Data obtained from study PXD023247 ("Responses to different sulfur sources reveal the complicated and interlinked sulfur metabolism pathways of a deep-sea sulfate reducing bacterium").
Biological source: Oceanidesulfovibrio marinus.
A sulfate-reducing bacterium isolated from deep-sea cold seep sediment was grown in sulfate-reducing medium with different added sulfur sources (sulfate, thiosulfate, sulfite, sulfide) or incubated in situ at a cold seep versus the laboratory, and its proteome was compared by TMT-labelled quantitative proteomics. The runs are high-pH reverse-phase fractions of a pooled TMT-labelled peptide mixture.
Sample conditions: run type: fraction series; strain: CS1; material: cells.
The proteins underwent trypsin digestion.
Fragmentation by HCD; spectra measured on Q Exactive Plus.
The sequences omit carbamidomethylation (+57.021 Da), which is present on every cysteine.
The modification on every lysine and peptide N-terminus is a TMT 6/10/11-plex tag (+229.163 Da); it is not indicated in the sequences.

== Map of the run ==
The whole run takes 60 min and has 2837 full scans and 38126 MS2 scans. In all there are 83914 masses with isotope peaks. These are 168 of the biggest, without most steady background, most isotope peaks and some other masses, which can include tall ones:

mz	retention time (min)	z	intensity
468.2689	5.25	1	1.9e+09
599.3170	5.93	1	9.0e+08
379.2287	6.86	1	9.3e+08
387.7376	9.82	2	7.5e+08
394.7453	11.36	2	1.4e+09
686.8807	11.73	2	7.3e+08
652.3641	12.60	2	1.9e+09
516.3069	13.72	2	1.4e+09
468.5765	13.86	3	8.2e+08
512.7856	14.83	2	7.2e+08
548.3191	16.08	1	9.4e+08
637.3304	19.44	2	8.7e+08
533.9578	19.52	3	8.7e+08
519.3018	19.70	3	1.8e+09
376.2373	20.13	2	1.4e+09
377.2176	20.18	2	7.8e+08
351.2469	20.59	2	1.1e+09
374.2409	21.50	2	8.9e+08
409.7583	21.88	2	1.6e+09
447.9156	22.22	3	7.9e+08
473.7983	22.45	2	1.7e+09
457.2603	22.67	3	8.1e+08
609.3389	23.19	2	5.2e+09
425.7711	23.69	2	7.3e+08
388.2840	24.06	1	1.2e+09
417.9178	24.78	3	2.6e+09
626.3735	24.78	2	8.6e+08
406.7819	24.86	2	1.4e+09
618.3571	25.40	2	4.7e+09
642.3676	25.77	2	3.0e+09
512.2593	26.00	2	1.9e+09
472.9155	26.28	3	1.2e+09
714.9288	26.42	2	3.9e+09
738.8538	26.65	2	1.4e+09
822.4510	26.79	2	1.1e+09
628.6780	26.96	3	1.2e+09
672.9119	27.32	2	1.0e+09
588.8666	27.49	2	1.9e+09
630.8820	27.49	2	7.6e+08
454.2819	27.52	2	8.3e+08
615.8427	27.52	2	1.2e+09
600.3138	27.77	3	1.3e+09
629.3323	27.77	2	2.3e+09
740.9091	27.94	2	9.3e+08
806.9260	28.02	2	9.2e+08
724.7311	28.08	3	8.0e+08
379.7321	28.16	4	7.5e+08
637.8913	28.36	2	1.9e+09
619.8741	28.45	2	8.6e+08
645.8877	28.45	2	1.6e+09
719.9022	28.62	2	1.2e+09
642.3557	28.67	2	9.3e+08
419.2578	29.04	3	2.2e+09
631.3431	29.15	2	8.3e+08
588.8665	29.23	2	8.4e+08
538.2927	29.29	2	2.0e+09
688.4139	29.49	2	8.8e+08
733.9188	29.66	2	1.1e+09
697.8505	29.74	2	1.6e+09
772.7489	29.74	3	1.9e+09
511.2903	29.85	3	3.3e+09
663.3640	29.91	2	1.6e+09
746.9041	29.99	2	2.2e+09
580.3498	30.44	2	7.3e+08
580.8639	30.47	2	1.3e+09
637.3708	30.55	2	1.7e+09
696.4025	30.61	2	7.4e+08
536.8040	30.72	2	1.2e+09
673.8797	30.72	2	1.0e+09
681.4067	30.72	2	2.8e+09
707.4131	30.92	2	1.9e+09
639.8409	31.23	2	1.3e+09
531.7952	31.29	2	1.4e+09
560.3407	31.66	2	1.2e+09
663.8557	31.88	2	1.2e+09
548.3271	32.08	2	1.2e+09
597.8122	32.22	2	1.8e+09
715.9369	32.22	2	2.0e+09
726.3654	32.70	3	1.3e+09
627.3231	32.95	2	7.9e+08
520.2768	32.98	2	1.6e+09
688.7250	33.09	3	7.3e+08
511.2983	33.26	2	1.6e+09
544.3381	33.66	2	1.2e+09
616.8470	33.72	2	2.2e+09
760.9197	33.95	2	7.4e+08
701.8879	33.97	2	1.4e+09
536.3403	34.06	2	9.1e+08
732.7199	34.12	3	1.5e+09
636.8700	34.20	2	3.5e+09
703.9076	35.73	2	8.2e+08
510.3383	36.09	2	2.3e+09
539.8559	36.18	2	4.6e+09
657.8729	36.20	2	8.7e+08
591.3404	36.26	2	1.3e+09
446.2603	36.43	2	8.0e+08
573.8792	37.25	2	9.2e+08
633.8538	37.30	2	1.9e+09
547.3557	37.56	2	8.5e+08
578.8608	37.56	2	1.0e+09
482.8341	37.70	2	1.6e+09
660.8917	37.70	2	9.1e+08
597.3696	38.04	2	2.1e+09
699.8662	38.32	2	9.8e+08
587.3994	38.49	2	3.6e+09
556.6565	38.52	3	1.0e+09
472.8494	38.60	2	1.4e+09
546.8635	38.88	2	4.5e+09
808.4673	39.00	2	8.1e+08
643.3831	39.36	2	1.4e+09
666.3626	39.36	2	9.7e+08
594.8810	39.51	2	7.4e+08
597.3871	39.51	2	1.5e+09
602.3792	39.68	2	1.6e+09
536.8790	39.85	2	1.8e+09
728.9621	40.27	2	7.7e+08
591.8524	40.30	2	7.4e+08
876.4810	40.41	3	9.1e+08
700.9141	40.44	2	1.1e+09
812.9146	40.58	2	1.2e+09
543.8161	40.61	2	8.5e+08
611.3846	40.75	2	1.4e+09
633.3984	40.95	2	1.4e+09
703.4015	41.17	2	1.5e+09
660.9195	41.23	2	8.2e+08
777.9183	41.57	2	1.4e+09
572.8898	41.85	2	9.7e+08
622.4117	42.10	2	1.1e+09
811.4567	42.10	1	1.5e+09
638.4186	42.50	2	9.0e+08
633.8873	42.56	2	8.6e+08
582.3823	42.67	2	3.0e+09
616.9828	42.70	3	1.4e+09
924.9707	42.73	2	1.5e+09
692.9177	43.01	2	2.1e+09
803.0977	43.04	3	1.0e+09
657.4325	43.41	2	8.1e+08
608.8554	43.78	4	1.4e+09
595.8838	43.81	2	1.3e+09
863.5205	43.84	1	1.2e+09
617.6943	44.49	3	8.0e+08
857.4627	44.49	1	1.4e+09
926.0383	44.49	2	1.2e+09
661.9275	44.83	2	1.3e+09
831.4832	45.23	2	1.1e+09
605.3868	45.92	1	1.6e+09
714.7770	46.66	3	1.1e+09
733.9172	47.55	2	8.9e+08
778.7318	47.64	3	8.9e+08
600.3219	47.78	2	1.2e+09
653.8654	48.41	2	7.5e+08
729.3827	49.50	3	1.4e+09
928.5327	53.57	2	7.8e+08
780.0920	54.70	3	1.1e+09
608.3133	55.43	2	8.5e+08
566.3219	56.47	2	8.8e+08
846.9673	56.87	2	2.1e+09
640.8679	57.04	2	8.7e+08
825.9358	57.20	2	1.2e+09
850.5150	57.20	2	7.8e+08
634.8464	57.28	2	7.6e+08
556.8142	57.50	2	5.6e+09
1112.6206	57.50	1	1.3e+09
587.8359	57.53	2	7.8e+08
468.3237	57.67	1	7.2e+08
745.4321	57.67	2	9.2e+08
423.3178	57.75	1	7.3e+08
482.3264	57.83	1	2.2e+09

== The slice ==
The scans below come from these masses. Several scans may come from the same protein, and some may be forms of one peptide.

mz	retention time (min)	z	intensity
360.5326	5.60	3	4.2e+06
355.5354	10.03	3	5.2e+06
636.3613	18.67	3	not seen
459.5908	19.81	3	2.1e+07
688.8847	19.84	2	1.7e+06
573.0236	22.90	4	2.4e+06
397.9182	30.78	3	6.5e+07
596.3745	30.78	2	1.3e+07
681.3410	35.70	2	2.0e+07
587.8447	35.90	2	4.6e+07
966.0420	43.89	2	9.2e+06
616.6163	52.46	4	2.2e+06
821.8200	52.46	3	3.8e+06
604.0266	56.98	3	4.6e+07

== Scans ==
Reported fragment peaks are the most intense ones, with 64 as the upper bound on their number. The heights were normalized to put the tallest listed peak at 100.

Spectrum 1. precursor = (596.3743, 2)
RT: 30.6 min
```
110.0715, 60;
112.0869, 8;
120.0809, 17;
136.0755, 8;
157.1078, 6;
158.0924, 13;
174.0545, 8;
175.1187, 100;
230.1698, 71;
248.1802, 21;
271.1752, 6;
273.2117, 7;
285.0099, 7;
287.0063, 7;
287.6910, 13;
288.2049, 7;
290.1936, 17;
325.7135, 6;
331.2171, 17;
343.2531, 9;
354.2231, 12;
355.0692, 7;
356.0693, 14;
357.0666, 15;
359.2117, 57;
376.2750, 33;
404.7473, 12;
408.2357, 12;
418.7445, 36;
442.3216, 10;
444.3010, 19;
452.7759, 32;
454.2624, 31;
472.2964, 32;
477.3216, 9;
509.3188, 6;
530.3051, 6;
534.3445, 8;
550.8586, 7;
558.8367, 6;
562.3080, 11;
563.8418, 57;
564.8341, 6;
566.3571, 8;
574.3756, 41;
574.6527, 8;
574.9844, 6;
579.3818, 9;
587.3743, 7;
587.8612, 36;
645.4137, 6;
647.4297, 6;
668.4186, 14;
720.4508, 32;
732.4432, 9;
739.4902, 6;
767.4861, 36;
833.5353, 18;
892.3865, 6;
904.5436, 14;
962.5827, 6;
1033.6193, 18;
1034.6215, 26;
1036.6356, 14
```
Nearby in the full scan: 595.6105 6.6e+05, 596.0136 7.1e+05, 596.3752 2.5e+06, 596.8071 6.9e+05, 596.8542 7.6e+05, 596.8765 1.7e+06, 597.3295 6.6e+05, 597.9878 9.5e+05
Peak assignments: y1 = 175.1187; y2 = 288.2049; y6 = 720.4508; y7 = 833.5353; b1 = 359.2117; b2 = 472.2964; b4 = 668.4186; b5 = 767.4861; b6 = 904.5436; b6++ = 452.7759; b7++ = 509.3188; y1-H2O = 157.1078; y1-NH3 = 158.0924; y2-NH3 = 271.1752; y3-NH3 = 408.2357; a1 = 331.2171; a2 = 444.3010; a5 = 739.4902; p-H2O++ = 587.3743; p-NH3++ = 587.8612; Imm-H = 110.0715; Imm-R-NH3 = 112.0869; cleaved tag = 230.1698
Peptide: ELPVVHIR, confident, 99%
From: Cysteine hydrolase (DQK91_21775, A0A6P1Z9Q9)
Another precursor seems to contribute: VLHAGEAFSAPTK (3+, m/z 596.01): y1 = 376.2750; b2 = 442.3216; y2 = 477.3216; y3 = 574.3756; b3 = 579.3818; y4 = 645.4137; y5 = 732.4432

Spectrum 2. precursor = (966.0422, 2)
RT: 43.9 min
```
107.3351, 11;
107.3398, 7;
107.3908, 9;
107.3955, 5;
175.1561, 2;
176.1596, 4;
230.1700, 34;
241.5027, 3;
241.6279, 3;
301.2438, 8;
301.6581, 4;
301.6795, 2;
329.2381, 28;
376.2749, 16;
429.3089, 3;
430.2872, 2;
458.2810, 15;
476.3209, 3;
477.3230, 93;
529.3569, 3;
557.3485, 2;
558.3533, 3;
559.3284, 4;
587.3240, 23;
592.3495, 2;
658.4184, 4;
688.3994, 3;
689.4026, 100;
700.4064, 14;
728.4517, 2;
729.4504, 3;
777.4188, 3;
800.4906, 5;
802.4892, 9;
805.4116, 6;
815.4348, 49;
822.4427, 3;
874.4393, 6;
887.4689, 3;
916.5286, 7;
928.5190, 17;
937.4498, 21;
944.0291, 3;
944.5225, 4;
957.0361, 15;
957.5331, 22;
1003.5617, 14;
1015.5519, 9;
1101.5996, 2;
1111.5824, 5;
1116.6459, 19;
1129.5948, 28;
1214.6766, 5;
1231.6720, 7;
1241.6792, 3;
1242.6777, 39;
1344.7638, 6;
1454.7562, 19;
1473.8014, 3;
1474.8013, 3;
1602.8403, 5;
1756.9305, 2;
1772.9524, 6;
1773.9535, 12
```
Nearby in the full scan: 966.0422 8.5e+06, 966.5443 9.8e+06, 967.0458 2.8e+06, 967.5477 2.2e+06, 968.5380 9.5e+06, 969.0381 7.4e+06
Peak assignments: y1 = 376.2749; y2 = 477.3230; y3 = 592.3495; y4 = 689.4026; y5 = 802.4892; y6 = 916.5286; y7 = 1003.5617; y8 = 1116.6459; y9 = 1231.6720; y10 = 1344.7638; y11 = 1473.8014; y12 = 1602.8403; b1 = 329.2381; b2 = 458.2810; b3 = 587.3240; b4 = 700.4064; b5 = 815.4348; b6 = 928.5190; b7 = 1015.5519; b8 = 1129.5948; b9 = 1242.6777; b11 = 1454.7562; b8-H2O = 1111.5824; a1 = 301.2438; a2 = 430.2872; a3 = 559.3284; a8 = 1101.5996; a9 = 1214.6766; p-H2O++ = 957.0361; p-NH3++ = 957.5331; cleaved tag = 230.1700; y11 iso1 = 1474.8013
Peptide: VEELDLSNIPDTK, confident, 99%
From: Phosphoenolpyruvate synthase (ppsA, A0ABX6NM34)

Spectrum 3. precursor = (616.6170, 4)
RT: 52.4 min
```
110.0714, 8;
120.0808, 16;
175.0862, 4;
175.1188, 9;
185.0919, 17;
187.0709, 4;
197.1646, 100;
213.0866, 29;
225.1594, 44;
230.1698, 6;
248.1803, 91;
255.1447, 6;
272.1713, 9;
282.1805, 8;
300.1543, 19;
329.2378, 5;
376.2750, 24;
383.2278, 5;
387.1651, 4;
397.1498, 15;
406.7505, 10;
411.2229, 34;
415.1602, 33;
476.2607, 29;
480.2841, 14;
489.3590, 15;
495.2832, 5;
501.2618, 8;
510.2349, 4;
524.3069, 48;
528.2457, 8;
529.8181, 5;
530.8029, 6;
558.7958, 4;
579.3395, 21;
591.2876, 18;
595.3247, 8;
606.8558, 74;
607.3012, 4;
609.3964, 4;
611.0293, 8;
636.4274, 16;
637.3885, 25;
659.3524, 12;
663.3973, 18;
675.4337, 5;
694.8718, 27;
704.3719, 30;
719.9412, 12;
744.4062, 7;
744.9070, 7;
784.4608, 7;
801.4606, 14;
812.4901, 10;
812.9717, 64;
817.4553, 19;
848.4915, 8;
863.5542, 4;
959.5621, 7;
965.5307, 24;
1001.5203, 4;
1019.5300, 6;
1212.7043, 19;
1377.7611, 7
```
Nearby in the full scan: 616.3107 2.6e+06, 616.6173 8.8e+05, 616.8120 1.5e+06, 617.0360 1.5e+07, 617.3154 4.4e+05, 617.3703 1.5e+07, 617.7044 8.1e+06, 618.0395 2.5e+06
Peak assignments: y1 = 376.2750; y2 = 489.3590; y3 = 636.4274; y6 = 863.5542; b1 = 329.2378; b7++ = 495.2832; b8++ = 530.8029; b9++ = 595.3247; b10++ = 659.3524; b11++ = 694.8718; b12++ = 744.4062; Imm-H = 110.0714; Imm-F = 120.0808; cleaved tag = 230.1698; b12++ iso1 = 744.9070
Peptide: VPPHSLEAEQAVLGGIFIK, probable, 90%
From: Replicative DNA helicase (dnaB, A0A6M4XFF4)

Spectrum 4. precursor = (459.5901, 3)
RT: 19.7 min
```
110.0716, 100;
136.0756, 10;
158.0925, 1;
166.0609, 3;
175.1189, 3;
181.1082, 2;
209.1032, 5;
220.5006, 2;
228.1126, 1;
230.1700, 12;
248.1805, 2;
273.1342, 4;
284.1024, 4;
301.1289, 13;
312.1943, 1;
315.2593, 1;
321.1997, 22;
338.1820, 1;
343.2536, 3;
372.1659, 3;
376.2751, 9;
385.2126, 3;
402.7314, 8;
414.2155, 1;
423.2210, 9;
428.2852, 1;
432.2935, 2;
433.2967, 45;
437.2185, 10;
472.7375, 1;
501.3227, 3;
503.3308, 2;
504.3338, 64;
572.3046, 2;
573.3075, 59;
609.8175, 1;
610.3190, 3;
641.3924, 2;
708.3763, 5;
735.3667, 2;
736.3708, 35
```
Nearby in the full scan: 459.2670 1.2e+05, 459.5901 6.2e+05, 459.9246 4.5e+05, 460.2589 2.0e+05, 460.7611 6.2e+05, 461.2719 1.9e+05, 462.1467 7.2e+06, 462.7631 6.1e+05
Peak assignments: y1 = 376.2751; y2 = 433.2967; y3 = 504.3338; y4 = 641.3924; y4++ = 321.1997; y5++ = 402.7314; b1 = 343.2536; b3 = 573.3075; b4 = 736.3708; b5++ = 437.2185; b6++ = 472.7375; a1 = 315.2593; a4 = 708.3763; internal HA-CO = 181.1082; internal HA = 209.1032; internal YH-CO = 273.1342; internal YH = 301.1289; internal YHA = 372.1659; Imm-H = 110.0716; Imm-Y = 136.0756; cleaved tag = 230.1700
Peptide: LDDYHAGK, confident, 99%
From: Phosphoenolpyruvate synthase (ppsA, A0ABX6NM34)

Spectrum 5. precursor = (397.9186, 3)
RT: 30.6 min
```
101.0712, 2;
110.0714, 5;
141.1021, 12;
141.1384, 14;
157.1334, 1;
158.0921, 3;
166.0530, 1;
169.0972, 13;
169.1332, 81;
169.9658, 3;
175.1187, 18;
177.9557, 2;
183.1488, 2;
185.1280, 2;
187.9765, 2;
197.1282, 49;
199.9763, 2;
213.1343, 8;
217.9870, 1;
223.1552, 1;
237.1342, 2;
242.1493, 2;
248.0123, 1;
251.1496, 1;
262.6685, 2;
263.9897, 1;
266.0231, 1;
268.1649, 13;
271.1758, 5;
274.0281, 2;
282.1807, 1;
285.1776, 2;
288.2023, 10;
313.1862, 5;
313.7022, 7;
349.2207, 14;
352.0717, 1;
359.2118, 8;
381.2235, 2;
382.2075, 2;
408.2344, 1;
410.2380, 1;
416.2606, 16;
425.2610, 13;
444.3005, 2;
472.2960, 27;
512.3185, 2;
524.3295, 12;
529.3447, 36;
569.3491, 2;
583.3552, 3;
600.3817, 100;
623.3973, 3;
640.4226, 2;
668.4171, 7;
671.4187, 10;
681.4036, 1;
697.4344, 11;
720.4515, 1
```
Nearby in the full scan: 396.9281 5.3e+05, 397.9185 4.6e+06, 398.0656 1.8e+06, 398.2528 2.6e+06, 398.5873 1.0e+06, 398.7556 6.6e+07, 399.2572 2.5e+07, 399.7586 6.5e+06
The same neutral mass as scan 1, in a different charge state and at about the same time. The peaks in common include scan 1's b1, b2, b4, y1, y2 and y6.
Peak assignments: y1 = 175.1187; y2 = 288.2023; y3 = 425.2610; y3++ = 213.1343; y4 = 524.3295; y4++ = 262.6685; y5 = 623.3973; y6 = 720.4515; b1 = 359.2118; b2 = 472.2960; b3 = 569.3491; b4 = 668.4171; y1-NH3 = 158.0921; y2-NH3 = 271.1758; y3-NH3 = 408.2344; a2 = 444.3005; a4 = 640.4226; Imm-H = 110.0714
Peptide: ELPVVHIR, confident, 99%
From: Cysteine hydrolase (DQK91_21775, A0A6P1Z9Q9)

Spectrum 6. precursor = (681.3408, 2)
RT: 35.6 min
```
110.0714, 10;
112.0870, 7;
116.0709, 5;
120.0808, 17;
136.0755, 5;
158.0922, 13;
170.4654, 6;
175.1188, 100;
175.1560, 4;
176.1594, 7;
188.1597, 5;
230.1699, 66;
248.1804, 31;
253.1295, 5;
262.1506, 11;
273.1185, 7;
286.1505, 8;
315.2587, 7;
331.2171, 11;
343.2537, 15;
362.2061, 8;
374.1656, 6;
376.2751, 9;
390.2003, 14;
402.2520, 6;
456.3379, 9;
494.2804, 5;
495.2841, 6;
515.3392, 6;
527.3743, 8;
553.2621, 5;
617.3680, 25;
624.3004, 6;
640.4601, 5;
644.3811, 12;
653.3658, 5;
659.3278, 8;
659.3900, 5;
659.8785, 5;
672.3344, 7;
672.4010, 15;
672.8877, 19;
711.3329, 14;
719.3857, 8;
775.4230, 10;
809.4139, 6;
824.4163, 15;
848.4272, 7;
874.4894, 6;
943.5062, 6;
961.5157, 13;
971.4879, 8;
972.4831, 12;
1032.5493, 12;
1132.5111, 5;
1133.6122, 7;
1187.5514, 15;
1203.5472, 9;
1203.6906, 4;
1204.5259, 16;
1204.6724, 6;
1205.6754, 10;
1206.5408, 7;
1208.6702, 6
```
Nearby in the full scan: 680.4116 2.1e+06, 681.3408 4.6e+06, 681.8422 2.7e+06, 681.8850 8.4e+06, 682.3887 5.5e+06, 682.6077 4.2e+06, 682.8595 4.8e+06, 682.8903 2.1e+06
Peak assignments: y1 = 175.1188; y7 = 809.4139; y8 = 972.4831; b1 = 390.2003; b2 = 553.2621; b3 = 624.3004; b4 = 711.3329; b5 = 824.4163; b6 = 971.4879; b8 = 1187.5514; y1-NH3 = 158.0922; y2-NH3 = 273.1185; y3-NH3 = 374.1656; a1 = 362.2061; p-H2O++ = 672.3344; Imm-R-NH3 = 112.0870; Imm-F = 120.0808; Imm-Y = 136.0755; cleaved tag = 230.1699
Peptide: CYASLFTDR, confident, 99%
From: Phosphoenolpyruvate synthase (ppsA, A0ABX6NM34)
Another precursor seems to contribute: TALEMVSVGAR (2+, m/z 681.89): b2 = 402.2520; b3 = 515.3392; b4 = 644.3811; y7 = 719.3857; b5 = 775.4230; y8 = 848.4272; b6 = 874.4894; b7 = 961.5157; y10 = 1032.5493

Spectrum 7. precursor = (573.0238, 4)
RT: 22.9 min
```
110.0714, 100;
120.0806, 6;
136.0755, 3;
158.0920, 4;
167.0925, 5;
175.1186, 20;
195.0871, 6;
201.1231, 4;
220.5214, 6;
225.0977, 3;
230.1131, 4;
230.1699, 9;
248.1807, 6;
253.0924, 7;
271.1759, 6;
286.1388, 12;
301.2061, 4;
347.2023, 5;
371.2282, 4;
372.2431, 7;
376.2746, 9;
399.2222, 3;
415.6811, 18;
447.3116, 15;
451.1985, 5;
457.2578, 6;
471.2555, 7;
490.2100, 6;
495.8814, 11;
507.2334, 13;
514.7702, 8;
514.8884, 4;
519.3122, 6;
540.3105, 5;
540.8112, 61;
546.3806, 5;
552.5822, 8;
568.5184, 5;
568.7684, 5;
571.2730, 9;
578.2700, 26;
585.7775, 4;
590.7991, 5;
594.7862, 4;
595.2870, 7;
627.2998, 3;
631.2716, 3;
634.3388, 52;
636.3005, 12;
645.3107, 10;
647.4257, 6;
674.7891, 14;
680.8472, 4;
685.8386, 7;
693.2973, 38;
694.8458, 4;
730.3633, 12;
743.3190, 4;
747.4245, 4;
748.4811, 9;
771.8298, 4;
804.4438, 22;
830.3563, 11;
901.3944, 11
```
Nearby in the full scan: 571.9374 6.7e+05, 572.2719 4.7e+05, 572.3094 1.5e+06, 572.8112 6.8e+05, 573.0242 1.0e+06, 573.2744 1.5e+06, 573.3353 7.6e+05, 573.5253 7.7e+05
Peak assignments: y1 = 175.1186; y3 = 347.2023; y4 = 507.2334; y5 = 578.2700; y6 = 693.2973; y7 = 830.3563; y7++ = 415.6811; y8 = 901.3944; y8++ = 451.1985; y11++ = 631.2716; y12++ = 674.7891; y13++ = 743.3190; y13+++ = 495.8814; y14++ = 771.8298; y14+++ = 514.8884; y15+++ = 552.5822; b1 = 301.2061; b2 = 372.2431; b3 = 519.3122; b4 = 634.3388; b5 = 747.4245; b6 = 804.4438; b7++ = 471.2555; b8++ = 514.7702; b9++ = 594.7862; b10++ = 645.3107; b11++ = 694.8458; b12++ = 730.3633; b14+++ = 571.2730; y1-NH3 = 158.0920; y4-NH3 = 490.2100; b9-H2O++ = 585.7775; b10-H2O++ = 636.3005; b11-H2O++ = 685.8386; p-H2O++++ = 568.5184; p-NH3++++ = 568.7684; internal GH-CO = 167.0925; internal GH = 195.0871; internal TV = 201.1231; internal HS = 225.0977; internal HD = 253.0924; internal DLG = 286.1388; Imm-H = 110.0714; Imm-F = 120.0806; cleaved tag = 230.1699
Peptide: AAFDLGHSCTVAHDACATR, confident, 99%
From: Cysteine hydrolase (DQK91_21775, A0A6P1Z9Q9)

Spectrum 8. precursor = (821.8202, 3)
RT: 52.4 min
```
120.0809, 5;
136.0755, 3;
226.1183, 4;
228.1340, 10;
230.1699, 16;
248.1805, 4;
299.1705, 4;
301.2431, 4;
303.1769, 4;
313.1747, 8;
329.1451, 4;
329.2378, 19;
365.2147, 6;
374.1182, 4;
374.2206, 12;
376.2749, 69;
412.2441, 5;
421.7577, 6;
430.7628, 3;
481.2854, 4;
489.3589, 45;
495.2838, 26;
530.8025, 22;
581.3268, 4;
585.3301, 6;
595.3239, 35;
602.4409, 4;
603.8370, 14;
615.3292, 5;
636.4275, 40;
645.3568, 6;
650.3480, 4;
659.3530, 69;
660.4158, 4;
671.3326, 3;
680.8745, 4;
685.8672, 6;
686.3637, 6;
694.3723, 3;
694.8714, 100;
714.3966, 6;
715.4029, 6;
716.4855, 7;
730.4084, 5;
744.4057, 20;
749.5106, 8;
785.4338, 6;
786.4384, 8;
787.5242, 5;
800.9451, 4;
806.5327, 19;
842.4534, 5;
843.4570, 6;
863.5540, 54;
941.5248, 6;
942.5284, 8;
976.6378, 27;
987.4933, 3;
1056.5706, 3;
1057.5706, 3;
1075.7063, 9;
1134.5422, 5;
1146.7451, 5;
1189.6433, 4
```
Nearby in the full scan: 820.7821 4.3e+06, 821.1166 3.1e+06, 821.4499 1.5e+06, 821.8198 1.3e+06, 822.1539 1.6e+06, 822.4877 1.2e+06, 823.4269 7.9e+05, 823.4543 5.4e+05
The same neutral mass as scan 3, at another charge and at about the same time. The peaks in common include scan 3's b9++, b10++, b11++, b12++, y1, y2, y3 and y6.
Peak assignments: y1 = 376.2749; y2 = 489.3589; y3 = 636.4275; y4 = 749.5106; y5 = 806.5327; y6 = 863.5540; y7 = 976.6378; y8 = 1075.7063; y9 = 1146.7451; b1 = 329.2378; b5++ = 374.2206; b6++ = 430.7628; b7++ = 495.2838; b8++ = 530.8025; b9 = 1189.6433; b9++ = 595.3239; b10++ = 659.3530; b11++ = 694.8714; b12++ = 744.4057; b13++ = 800.9451; b5-H2O++ = 365.2147; b6-H2O++ = 421.7577; b10-H2O++ = 650.3480; b11-H2O++ = 685.8672; b11-NH3++ = 686.3637; a1 = 301.2431; internal LGG = 228.1340; internal QAV = 299.1705; internal AEQ = 329.1451; Imm-F = 120.0809; cleaved tag = 230.1699
Peptide: VPPHSLEAEQAVLGGIFIK, confident, 99%
From: Replicative DNA helicase (dnaB, A0A6M4XFF4)
Another precursor seems to contribute: QEQVAGVNLDEEMANLIK (3+, m/z 820.45): y3 = 602.4409; b3 = 615.3292; b4 = 714.3966; y4 = 716.4855; b5 = 785.4338; y5 = 787.5242; b6 = 842.4534; b7 = 941.5248

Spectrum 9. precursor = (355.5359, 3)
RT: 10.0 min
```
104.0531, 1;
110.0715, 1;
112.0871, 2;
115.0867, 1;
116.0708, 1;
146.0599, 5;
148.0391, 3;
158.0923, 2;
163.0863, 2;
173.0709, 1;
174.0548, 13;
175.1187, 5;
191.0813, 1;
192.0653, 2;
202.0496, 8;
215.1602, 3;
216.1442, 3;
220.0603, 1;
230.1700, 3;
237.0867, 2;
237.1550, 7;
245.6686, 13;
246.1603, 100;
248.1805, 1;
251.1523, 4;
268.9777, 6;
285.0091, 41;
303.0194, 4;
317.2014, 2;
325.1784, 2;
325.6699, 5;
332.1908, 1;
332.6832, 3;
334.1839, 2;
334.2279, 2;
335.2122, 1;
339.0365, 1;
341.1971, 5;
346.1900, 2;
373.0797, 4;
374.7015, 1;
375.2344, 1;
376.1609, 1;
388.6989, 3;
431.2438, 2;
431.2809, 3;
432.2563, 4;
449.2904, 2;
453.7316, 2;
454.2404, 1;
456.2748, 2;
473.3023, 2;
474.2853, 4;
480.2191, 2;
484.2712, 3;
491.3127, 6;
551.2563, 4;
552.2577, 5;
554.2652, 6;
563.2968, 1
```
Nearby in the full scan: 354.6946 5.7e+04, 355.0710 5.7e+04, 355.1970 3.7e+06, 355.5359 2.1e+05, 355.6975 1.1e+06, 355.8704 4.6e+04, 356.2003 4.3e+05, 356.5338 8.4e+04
Peak assignments: y1 = 175.1187; y3 = 375.2344; y4 = 432.2563; y5 = 563.2968; b2++ = 251.1523; b5++ = 388.6989; y1-NH3 = 158.0923; b2-NH3 = 484.2712; a2 = 473.3023; Imm-M = 104.0531; Imm-R-NH3 = 112.0871; cleaved tag = 230.1700
Peptide: RDMGSIR isolated at M+1, likely, 80%
From: Phosphoenolpyruvate synthase (ppsA, A0ABX6NM34), if the peptide is right

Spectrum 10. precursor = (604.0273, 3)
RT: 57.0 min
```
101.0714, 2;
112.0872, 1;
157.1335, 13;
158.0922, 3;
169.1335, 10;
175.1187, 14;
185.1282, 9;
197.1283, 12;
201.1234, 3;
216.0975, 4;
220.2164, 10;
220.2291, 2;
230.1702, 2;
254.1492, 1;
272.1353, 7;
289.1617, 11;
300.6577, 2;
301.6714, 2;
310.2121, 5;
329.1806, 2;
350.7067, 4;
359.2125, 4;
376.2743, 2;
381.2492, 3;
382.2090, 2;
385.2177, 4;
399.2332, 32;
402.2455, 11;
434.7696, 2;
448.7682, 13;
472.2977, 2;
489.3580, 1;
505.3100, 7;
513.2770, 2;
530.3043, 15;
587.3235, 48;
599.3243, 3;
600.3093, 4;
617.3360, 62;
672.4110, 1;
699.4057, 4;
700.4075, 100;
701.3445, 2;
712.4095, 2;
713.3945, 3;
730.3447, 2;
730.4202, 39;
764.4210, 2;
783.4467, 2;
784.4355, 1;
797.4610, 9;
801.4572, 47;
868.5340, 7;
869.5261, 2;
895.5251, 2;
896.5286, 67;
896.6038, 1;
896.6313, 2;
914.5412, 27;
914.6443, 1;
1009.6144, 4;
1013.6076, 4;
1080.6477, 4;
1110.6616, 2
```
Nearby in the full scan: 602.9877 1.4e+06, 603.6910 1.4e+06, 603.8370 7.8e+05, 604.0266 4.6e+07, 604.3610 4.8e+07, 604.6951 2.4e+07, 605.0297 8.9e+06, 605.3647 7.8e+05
Peak assignments: y1 = 175.1187; y2 = 289.1617; y3 = 402.2455; y4 = 530.3043; y5 = 617.3360; y6 = 730.4202; y7 = 801.4572; y8 = 914.5412; y9 = 1013.6076; y10 = 1110.6616; b1 = 359.2125; b2 = 472.2977; b3 = 587.3235; b4 = 700.4075; b5 = 797.4610; b6 = 896.5286; b7 = 1009.6144; b8 = 1080.6477; y1-NH3 = 158.0922; y2-NH3 = 272.1353; y3-NH3 = 385.2177; y4-NH3 = 513.2770; y5-H2O = 599.3243; y5-NH3 = 600.3093; y5-NH3++ = 300.6577; y6-H2O = 712.4095; y6-NH3 = 713.3945; y7-H2O = 783.4467; y7-NH3 = 784.4355; y8-H2O++ = 448.7682; a4 = 672.4110; a6 = 868.5340; internal IA-CO = 157.1335; internal PV-CO = 169.1335; internal IA = 185.1282; internal PV = 197.1283; internal LS = 201.1234; internal SQ = 216.0975; internal LPV = 310.2121; internal LSQ = 329.1806; internal PVIA = 381.2492; Imm-Q = 101.0714; Imm-R-NH3 = 112.0872; cleaved tag = 230.1702
Peptide: ELDLPVIALSQLNR, confident, 99%
From: Replicative DNA helicase (dnaB, A0A6M4XFF4)

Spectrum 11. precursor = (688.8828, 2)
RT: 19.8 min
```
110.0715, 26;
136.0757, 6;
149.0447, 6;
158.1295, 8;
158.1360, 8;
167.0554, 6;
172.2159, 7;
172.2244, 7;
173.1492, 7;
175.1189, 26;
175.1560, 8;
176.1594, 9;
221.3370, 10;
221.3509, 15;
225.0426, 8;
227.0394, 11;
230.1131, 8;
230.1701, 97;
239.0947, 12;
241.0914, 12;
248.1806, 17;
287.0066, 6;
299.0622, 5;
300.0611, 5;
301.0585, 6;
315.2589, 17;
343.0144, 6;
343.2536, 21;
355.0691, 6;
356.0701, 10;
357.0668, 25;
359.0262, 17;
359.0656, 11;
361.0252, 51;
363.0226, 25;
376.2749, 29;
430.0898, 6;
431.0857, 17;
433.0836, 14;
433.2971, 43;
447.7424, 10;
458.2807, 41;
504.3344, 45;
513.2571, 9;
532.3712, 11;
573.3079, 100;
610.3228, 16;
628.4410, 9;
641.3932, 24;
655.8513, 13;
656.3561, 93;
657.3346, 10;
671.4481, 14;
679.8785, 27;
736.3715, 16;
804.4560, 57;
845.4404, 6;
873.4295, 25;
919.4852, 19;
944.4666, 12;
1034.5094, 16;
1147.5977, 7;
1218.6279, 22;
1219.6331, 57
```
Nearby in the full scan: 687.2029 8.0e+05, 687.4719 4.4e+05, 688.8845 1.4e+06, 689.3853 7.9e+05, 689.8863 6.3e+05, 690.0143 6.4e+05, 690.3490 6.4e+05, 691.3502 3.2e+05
Same neutral mass as scan 4, at another charge and at about the same time. The peaks in common include that scan's b1, b3, b4, y1, y2, y3 and y4.
Peak assignments: y1 = 376.2749; y2 = 433.2971; y3 = 504.3344; y4 = 641.3932; y5 = 804.4560; y6 = 919.4852; y7 = 1034.5094; b1 = 343.2536; b2 = 458.2807; b3 = 573.3079; b4 = 736.3715; b5 = 873.4295; b6 = 944.4666; a1 = 315.2589; a5 = 845.4404; p-H2O++ = 679.8785; Imm-H = 110.0715; Imm-Y = 136.0757; cleaved tag = 230.1701
Peptide: LDDYHAGK, confident, 99%
From: Phosphoenolpyruvate synthase (ppsA, A0ABX6NM34)

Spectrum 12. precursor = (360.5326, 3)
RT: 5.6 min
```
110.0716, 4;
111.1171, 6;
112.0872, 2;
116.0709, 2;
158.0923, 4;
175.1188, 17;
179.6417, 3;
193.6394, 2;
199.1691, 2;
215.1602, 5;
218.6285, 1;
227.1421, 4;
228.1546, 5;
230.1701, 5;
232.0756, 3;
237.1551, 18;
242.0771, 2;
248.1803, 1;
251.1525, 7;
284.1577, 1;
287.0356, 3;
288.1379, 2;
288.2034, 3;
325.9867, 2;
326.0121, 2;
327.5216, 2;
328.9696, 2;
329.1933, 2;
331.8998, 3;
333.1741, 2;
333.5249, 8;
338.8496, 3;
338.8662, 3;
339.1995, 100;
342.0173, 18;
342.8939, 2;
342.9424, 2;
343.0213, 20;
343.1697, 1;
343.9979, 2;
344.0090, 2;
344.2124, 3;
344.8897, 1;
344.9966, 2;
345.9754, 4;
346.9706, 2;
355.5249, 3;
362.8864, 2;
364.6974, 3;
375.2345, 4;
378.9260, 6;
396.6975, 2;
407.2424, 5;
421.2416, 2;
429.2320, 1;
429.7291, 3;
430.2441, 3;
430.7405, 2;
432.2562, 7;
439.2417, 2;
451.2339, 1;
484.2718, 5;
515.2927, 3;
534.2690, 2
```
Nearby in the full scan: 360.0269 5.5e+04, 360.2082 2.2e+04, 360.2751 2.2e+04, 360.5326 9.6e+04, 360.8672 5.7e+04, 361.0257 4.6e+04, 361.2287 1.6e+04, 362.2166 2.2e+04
Peak assignments: y1 = 175.1188; y2 = 288.2034; y3 = 375.2345; y4 = 432.2562; b1++ = 193.6394; b2++ = 251.1525; b5++ = 396.6975; y1-NH3 = 158.0923; y5-CH4SO = 515.2927; b2-NH3 = 484.2718; p-CH4SO+++ = 339.1995; Imm-R-NH3 = 112.0872; cleaved tag = 230.1701
Peptide: RDM(ox)GSIR, confident, 99%
From: Phosphoenolpyruvate synthase (ppsA, A0ABX6NM34)

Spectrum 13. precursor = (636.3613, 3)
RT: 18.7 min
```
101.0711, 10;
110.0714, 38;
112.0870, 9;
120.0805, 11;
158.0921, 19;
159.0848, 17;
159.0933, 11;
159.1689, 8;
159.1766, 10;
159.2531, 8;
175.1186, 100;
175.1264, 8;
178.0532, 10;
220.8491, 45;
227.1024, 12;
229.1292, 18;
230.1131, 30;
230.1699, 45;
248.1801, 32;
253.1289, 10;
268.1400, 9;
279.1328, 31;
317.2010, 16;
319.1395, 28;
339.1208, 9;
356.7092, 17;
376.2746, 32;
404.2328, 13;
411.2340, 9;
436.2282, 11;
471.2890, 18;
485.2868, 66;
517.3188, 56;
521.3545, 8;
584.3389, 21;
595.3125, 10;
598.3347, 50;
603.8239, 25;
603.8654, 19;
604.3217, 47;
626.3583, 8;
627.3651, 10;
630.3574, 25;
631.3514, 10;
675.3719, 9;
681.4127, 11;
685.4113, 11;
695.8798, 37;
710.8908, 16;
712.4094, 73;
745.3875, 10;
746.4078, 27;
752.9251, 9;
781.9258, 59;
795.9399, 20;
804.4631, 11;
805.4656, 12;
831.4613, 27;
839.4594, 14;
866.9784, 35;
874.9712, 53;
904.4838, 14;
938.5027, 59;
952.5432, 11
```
Peak assignments: y1 = 175.1186; y8 = 712.4094; y8++ = 356.7092; y10 = 938.5027; y14++ = 695.8798; y16++ = 795.9399; b1 = 317.2010; b2 = 404.2328; b3 = 517.3188; b5 = 685.4113; b7++ = 485.2868; b9++ = 598.3347; b11++ = 675.3719; b12++ = 710.8908; b13++ = 746.4078; b14++ = 781.9258; b15++ = 831.4613; b16++ = 866.9784; y1-NH3 = 158.0921; y2-NH3 = 229.1292; b7-NH3 = 952.5432; p-H2O+++ = 630.3574; internal PE = 227.1024; Imm-Q = 101.0711; Imm-R-NH3 = 112.0870; cleaved tag = 230.1699
Peptide: SSLPAQRPEPGAAAVAR, confident, 99%
From: AraC family transcriptional regulator (E8L03_18525, A0ABX6NL55)

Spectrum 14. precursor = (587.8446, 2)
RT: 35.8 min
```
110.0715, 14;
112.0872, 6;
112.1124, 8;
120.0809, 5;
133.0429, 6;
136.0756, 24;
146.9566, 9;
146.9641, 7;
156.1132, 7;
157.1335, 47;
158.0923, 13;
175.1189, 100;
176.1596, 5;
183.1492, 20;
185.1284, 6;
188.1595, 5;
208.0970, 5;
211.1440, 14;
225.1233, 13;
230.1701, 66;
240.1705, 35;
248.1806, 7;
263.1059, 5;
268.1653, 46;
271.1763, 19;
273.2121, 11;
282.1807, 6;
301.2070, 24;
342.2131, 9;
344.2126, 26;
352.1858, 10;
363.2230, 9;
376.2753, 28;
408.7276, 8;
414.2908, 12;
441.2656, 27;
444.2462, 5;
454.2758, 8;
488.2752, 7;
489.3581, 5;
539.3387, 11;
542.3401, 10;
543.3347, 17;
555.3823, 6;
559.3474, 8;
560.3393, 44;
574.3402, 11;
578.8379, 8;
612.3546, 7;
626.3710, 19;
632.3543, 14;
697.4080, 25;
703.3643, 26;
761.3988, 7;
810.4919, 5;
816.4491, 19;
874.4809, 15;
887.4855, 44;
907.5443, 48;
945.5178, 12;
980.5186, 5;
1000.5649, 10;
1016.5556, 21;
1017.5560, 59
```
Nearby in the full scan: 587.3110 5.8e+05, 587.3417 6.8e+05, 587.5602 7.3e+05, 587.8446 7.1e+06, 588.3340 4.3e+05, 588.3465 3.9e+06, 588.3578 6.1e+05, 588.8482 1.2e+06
Peak assignments: y1 = 175.1189; y5 = 632.3543; y6 = 761.3988; y7 = 874.4809; b1 = 301.2070; b2 = 414.2908; b3 = 543.3347; b4 = 703.3643; b5 = 816.4491; b6 = 887.4855; b7 = 1000.5649; y1-NH3 = 158.0923; y2-NH3 = 271.1763; y3-NH3 = 342.2131; a1 = 273.2121; p-H2O++ = 578.8379; Imm-R-NH3 = 112.0872; Imm-C(cam) = 133.0429; cleaved tag = 230.1701
Peptide: ALECLAIR, confident, 99%
From: Phosphoenolpyruvate synthase (ppsA, A0ABX6NM34)

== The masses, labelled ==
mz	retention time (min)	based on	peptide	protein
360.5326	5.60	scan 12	RDM(ox)GSIR	ppsA
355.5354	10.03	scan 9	RDMGSIR isolated at M+1 (uncertain)	ppsA, if the peptide is right
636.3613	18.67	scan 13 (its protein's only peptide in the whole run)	SSLPAQRPEPGAAAVAR	AraC family transcriptional regulator (A0ABX6NL55) (rests on one peptide)
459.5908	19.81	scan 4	LDDYHAGK	ppsA
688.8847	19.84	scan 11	LDDYHAGK	ppsA
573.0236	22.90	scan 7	AAFDLGHSCTVAHDACATR	Cysteine hydrolase (A0A6P1Z9Q9)
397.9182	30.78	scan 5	ELPVVHIR	Cysteine hydrolase (A0A6P1Z9Q9)
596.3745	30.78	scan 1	ELPVVHIR	Cysteine hydrolase (A0A6P1Z9Q9)
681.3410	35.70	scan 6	CYASLFTDR	ppsA
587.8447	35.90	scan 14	ALECLAIR	ppsA
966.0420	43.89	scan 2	VEELDLSNIPDTK	ppsA
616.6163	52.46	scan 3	VPPHSLEAEQAVLGGIFIK	dnaB
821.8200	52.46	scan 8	VPPHSLEAEQAVLGGIFIK	dnaB
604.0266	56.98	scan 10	ELDLPVIALSQLNR	dnaB

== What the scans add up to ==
- Scans 1, 5 and 7: 2 peptides of Cysteine hydrolase (DQK91_21775, A0A6P1Z9Q9). These scans cover residues 47-54 and 129-147 of its 186 residues.
- Scans 2, 4, 6, 11, 12 and 14: 5 peptides of Phosphoenolpyruvate synthase (ppsA, A0ABX6NM34). These scans cover residues 70-77, 161-169, 341-347, 470-482 and 623-630 of its 797 residues. Scan 9 may belong here too.
- Scans 3, 8 and 10: 2 peptides of Replicative DNA helicase (dnaB, A0A6M4XFF4). These scans cover residues 30-48 and 372-385 of its 477 residues.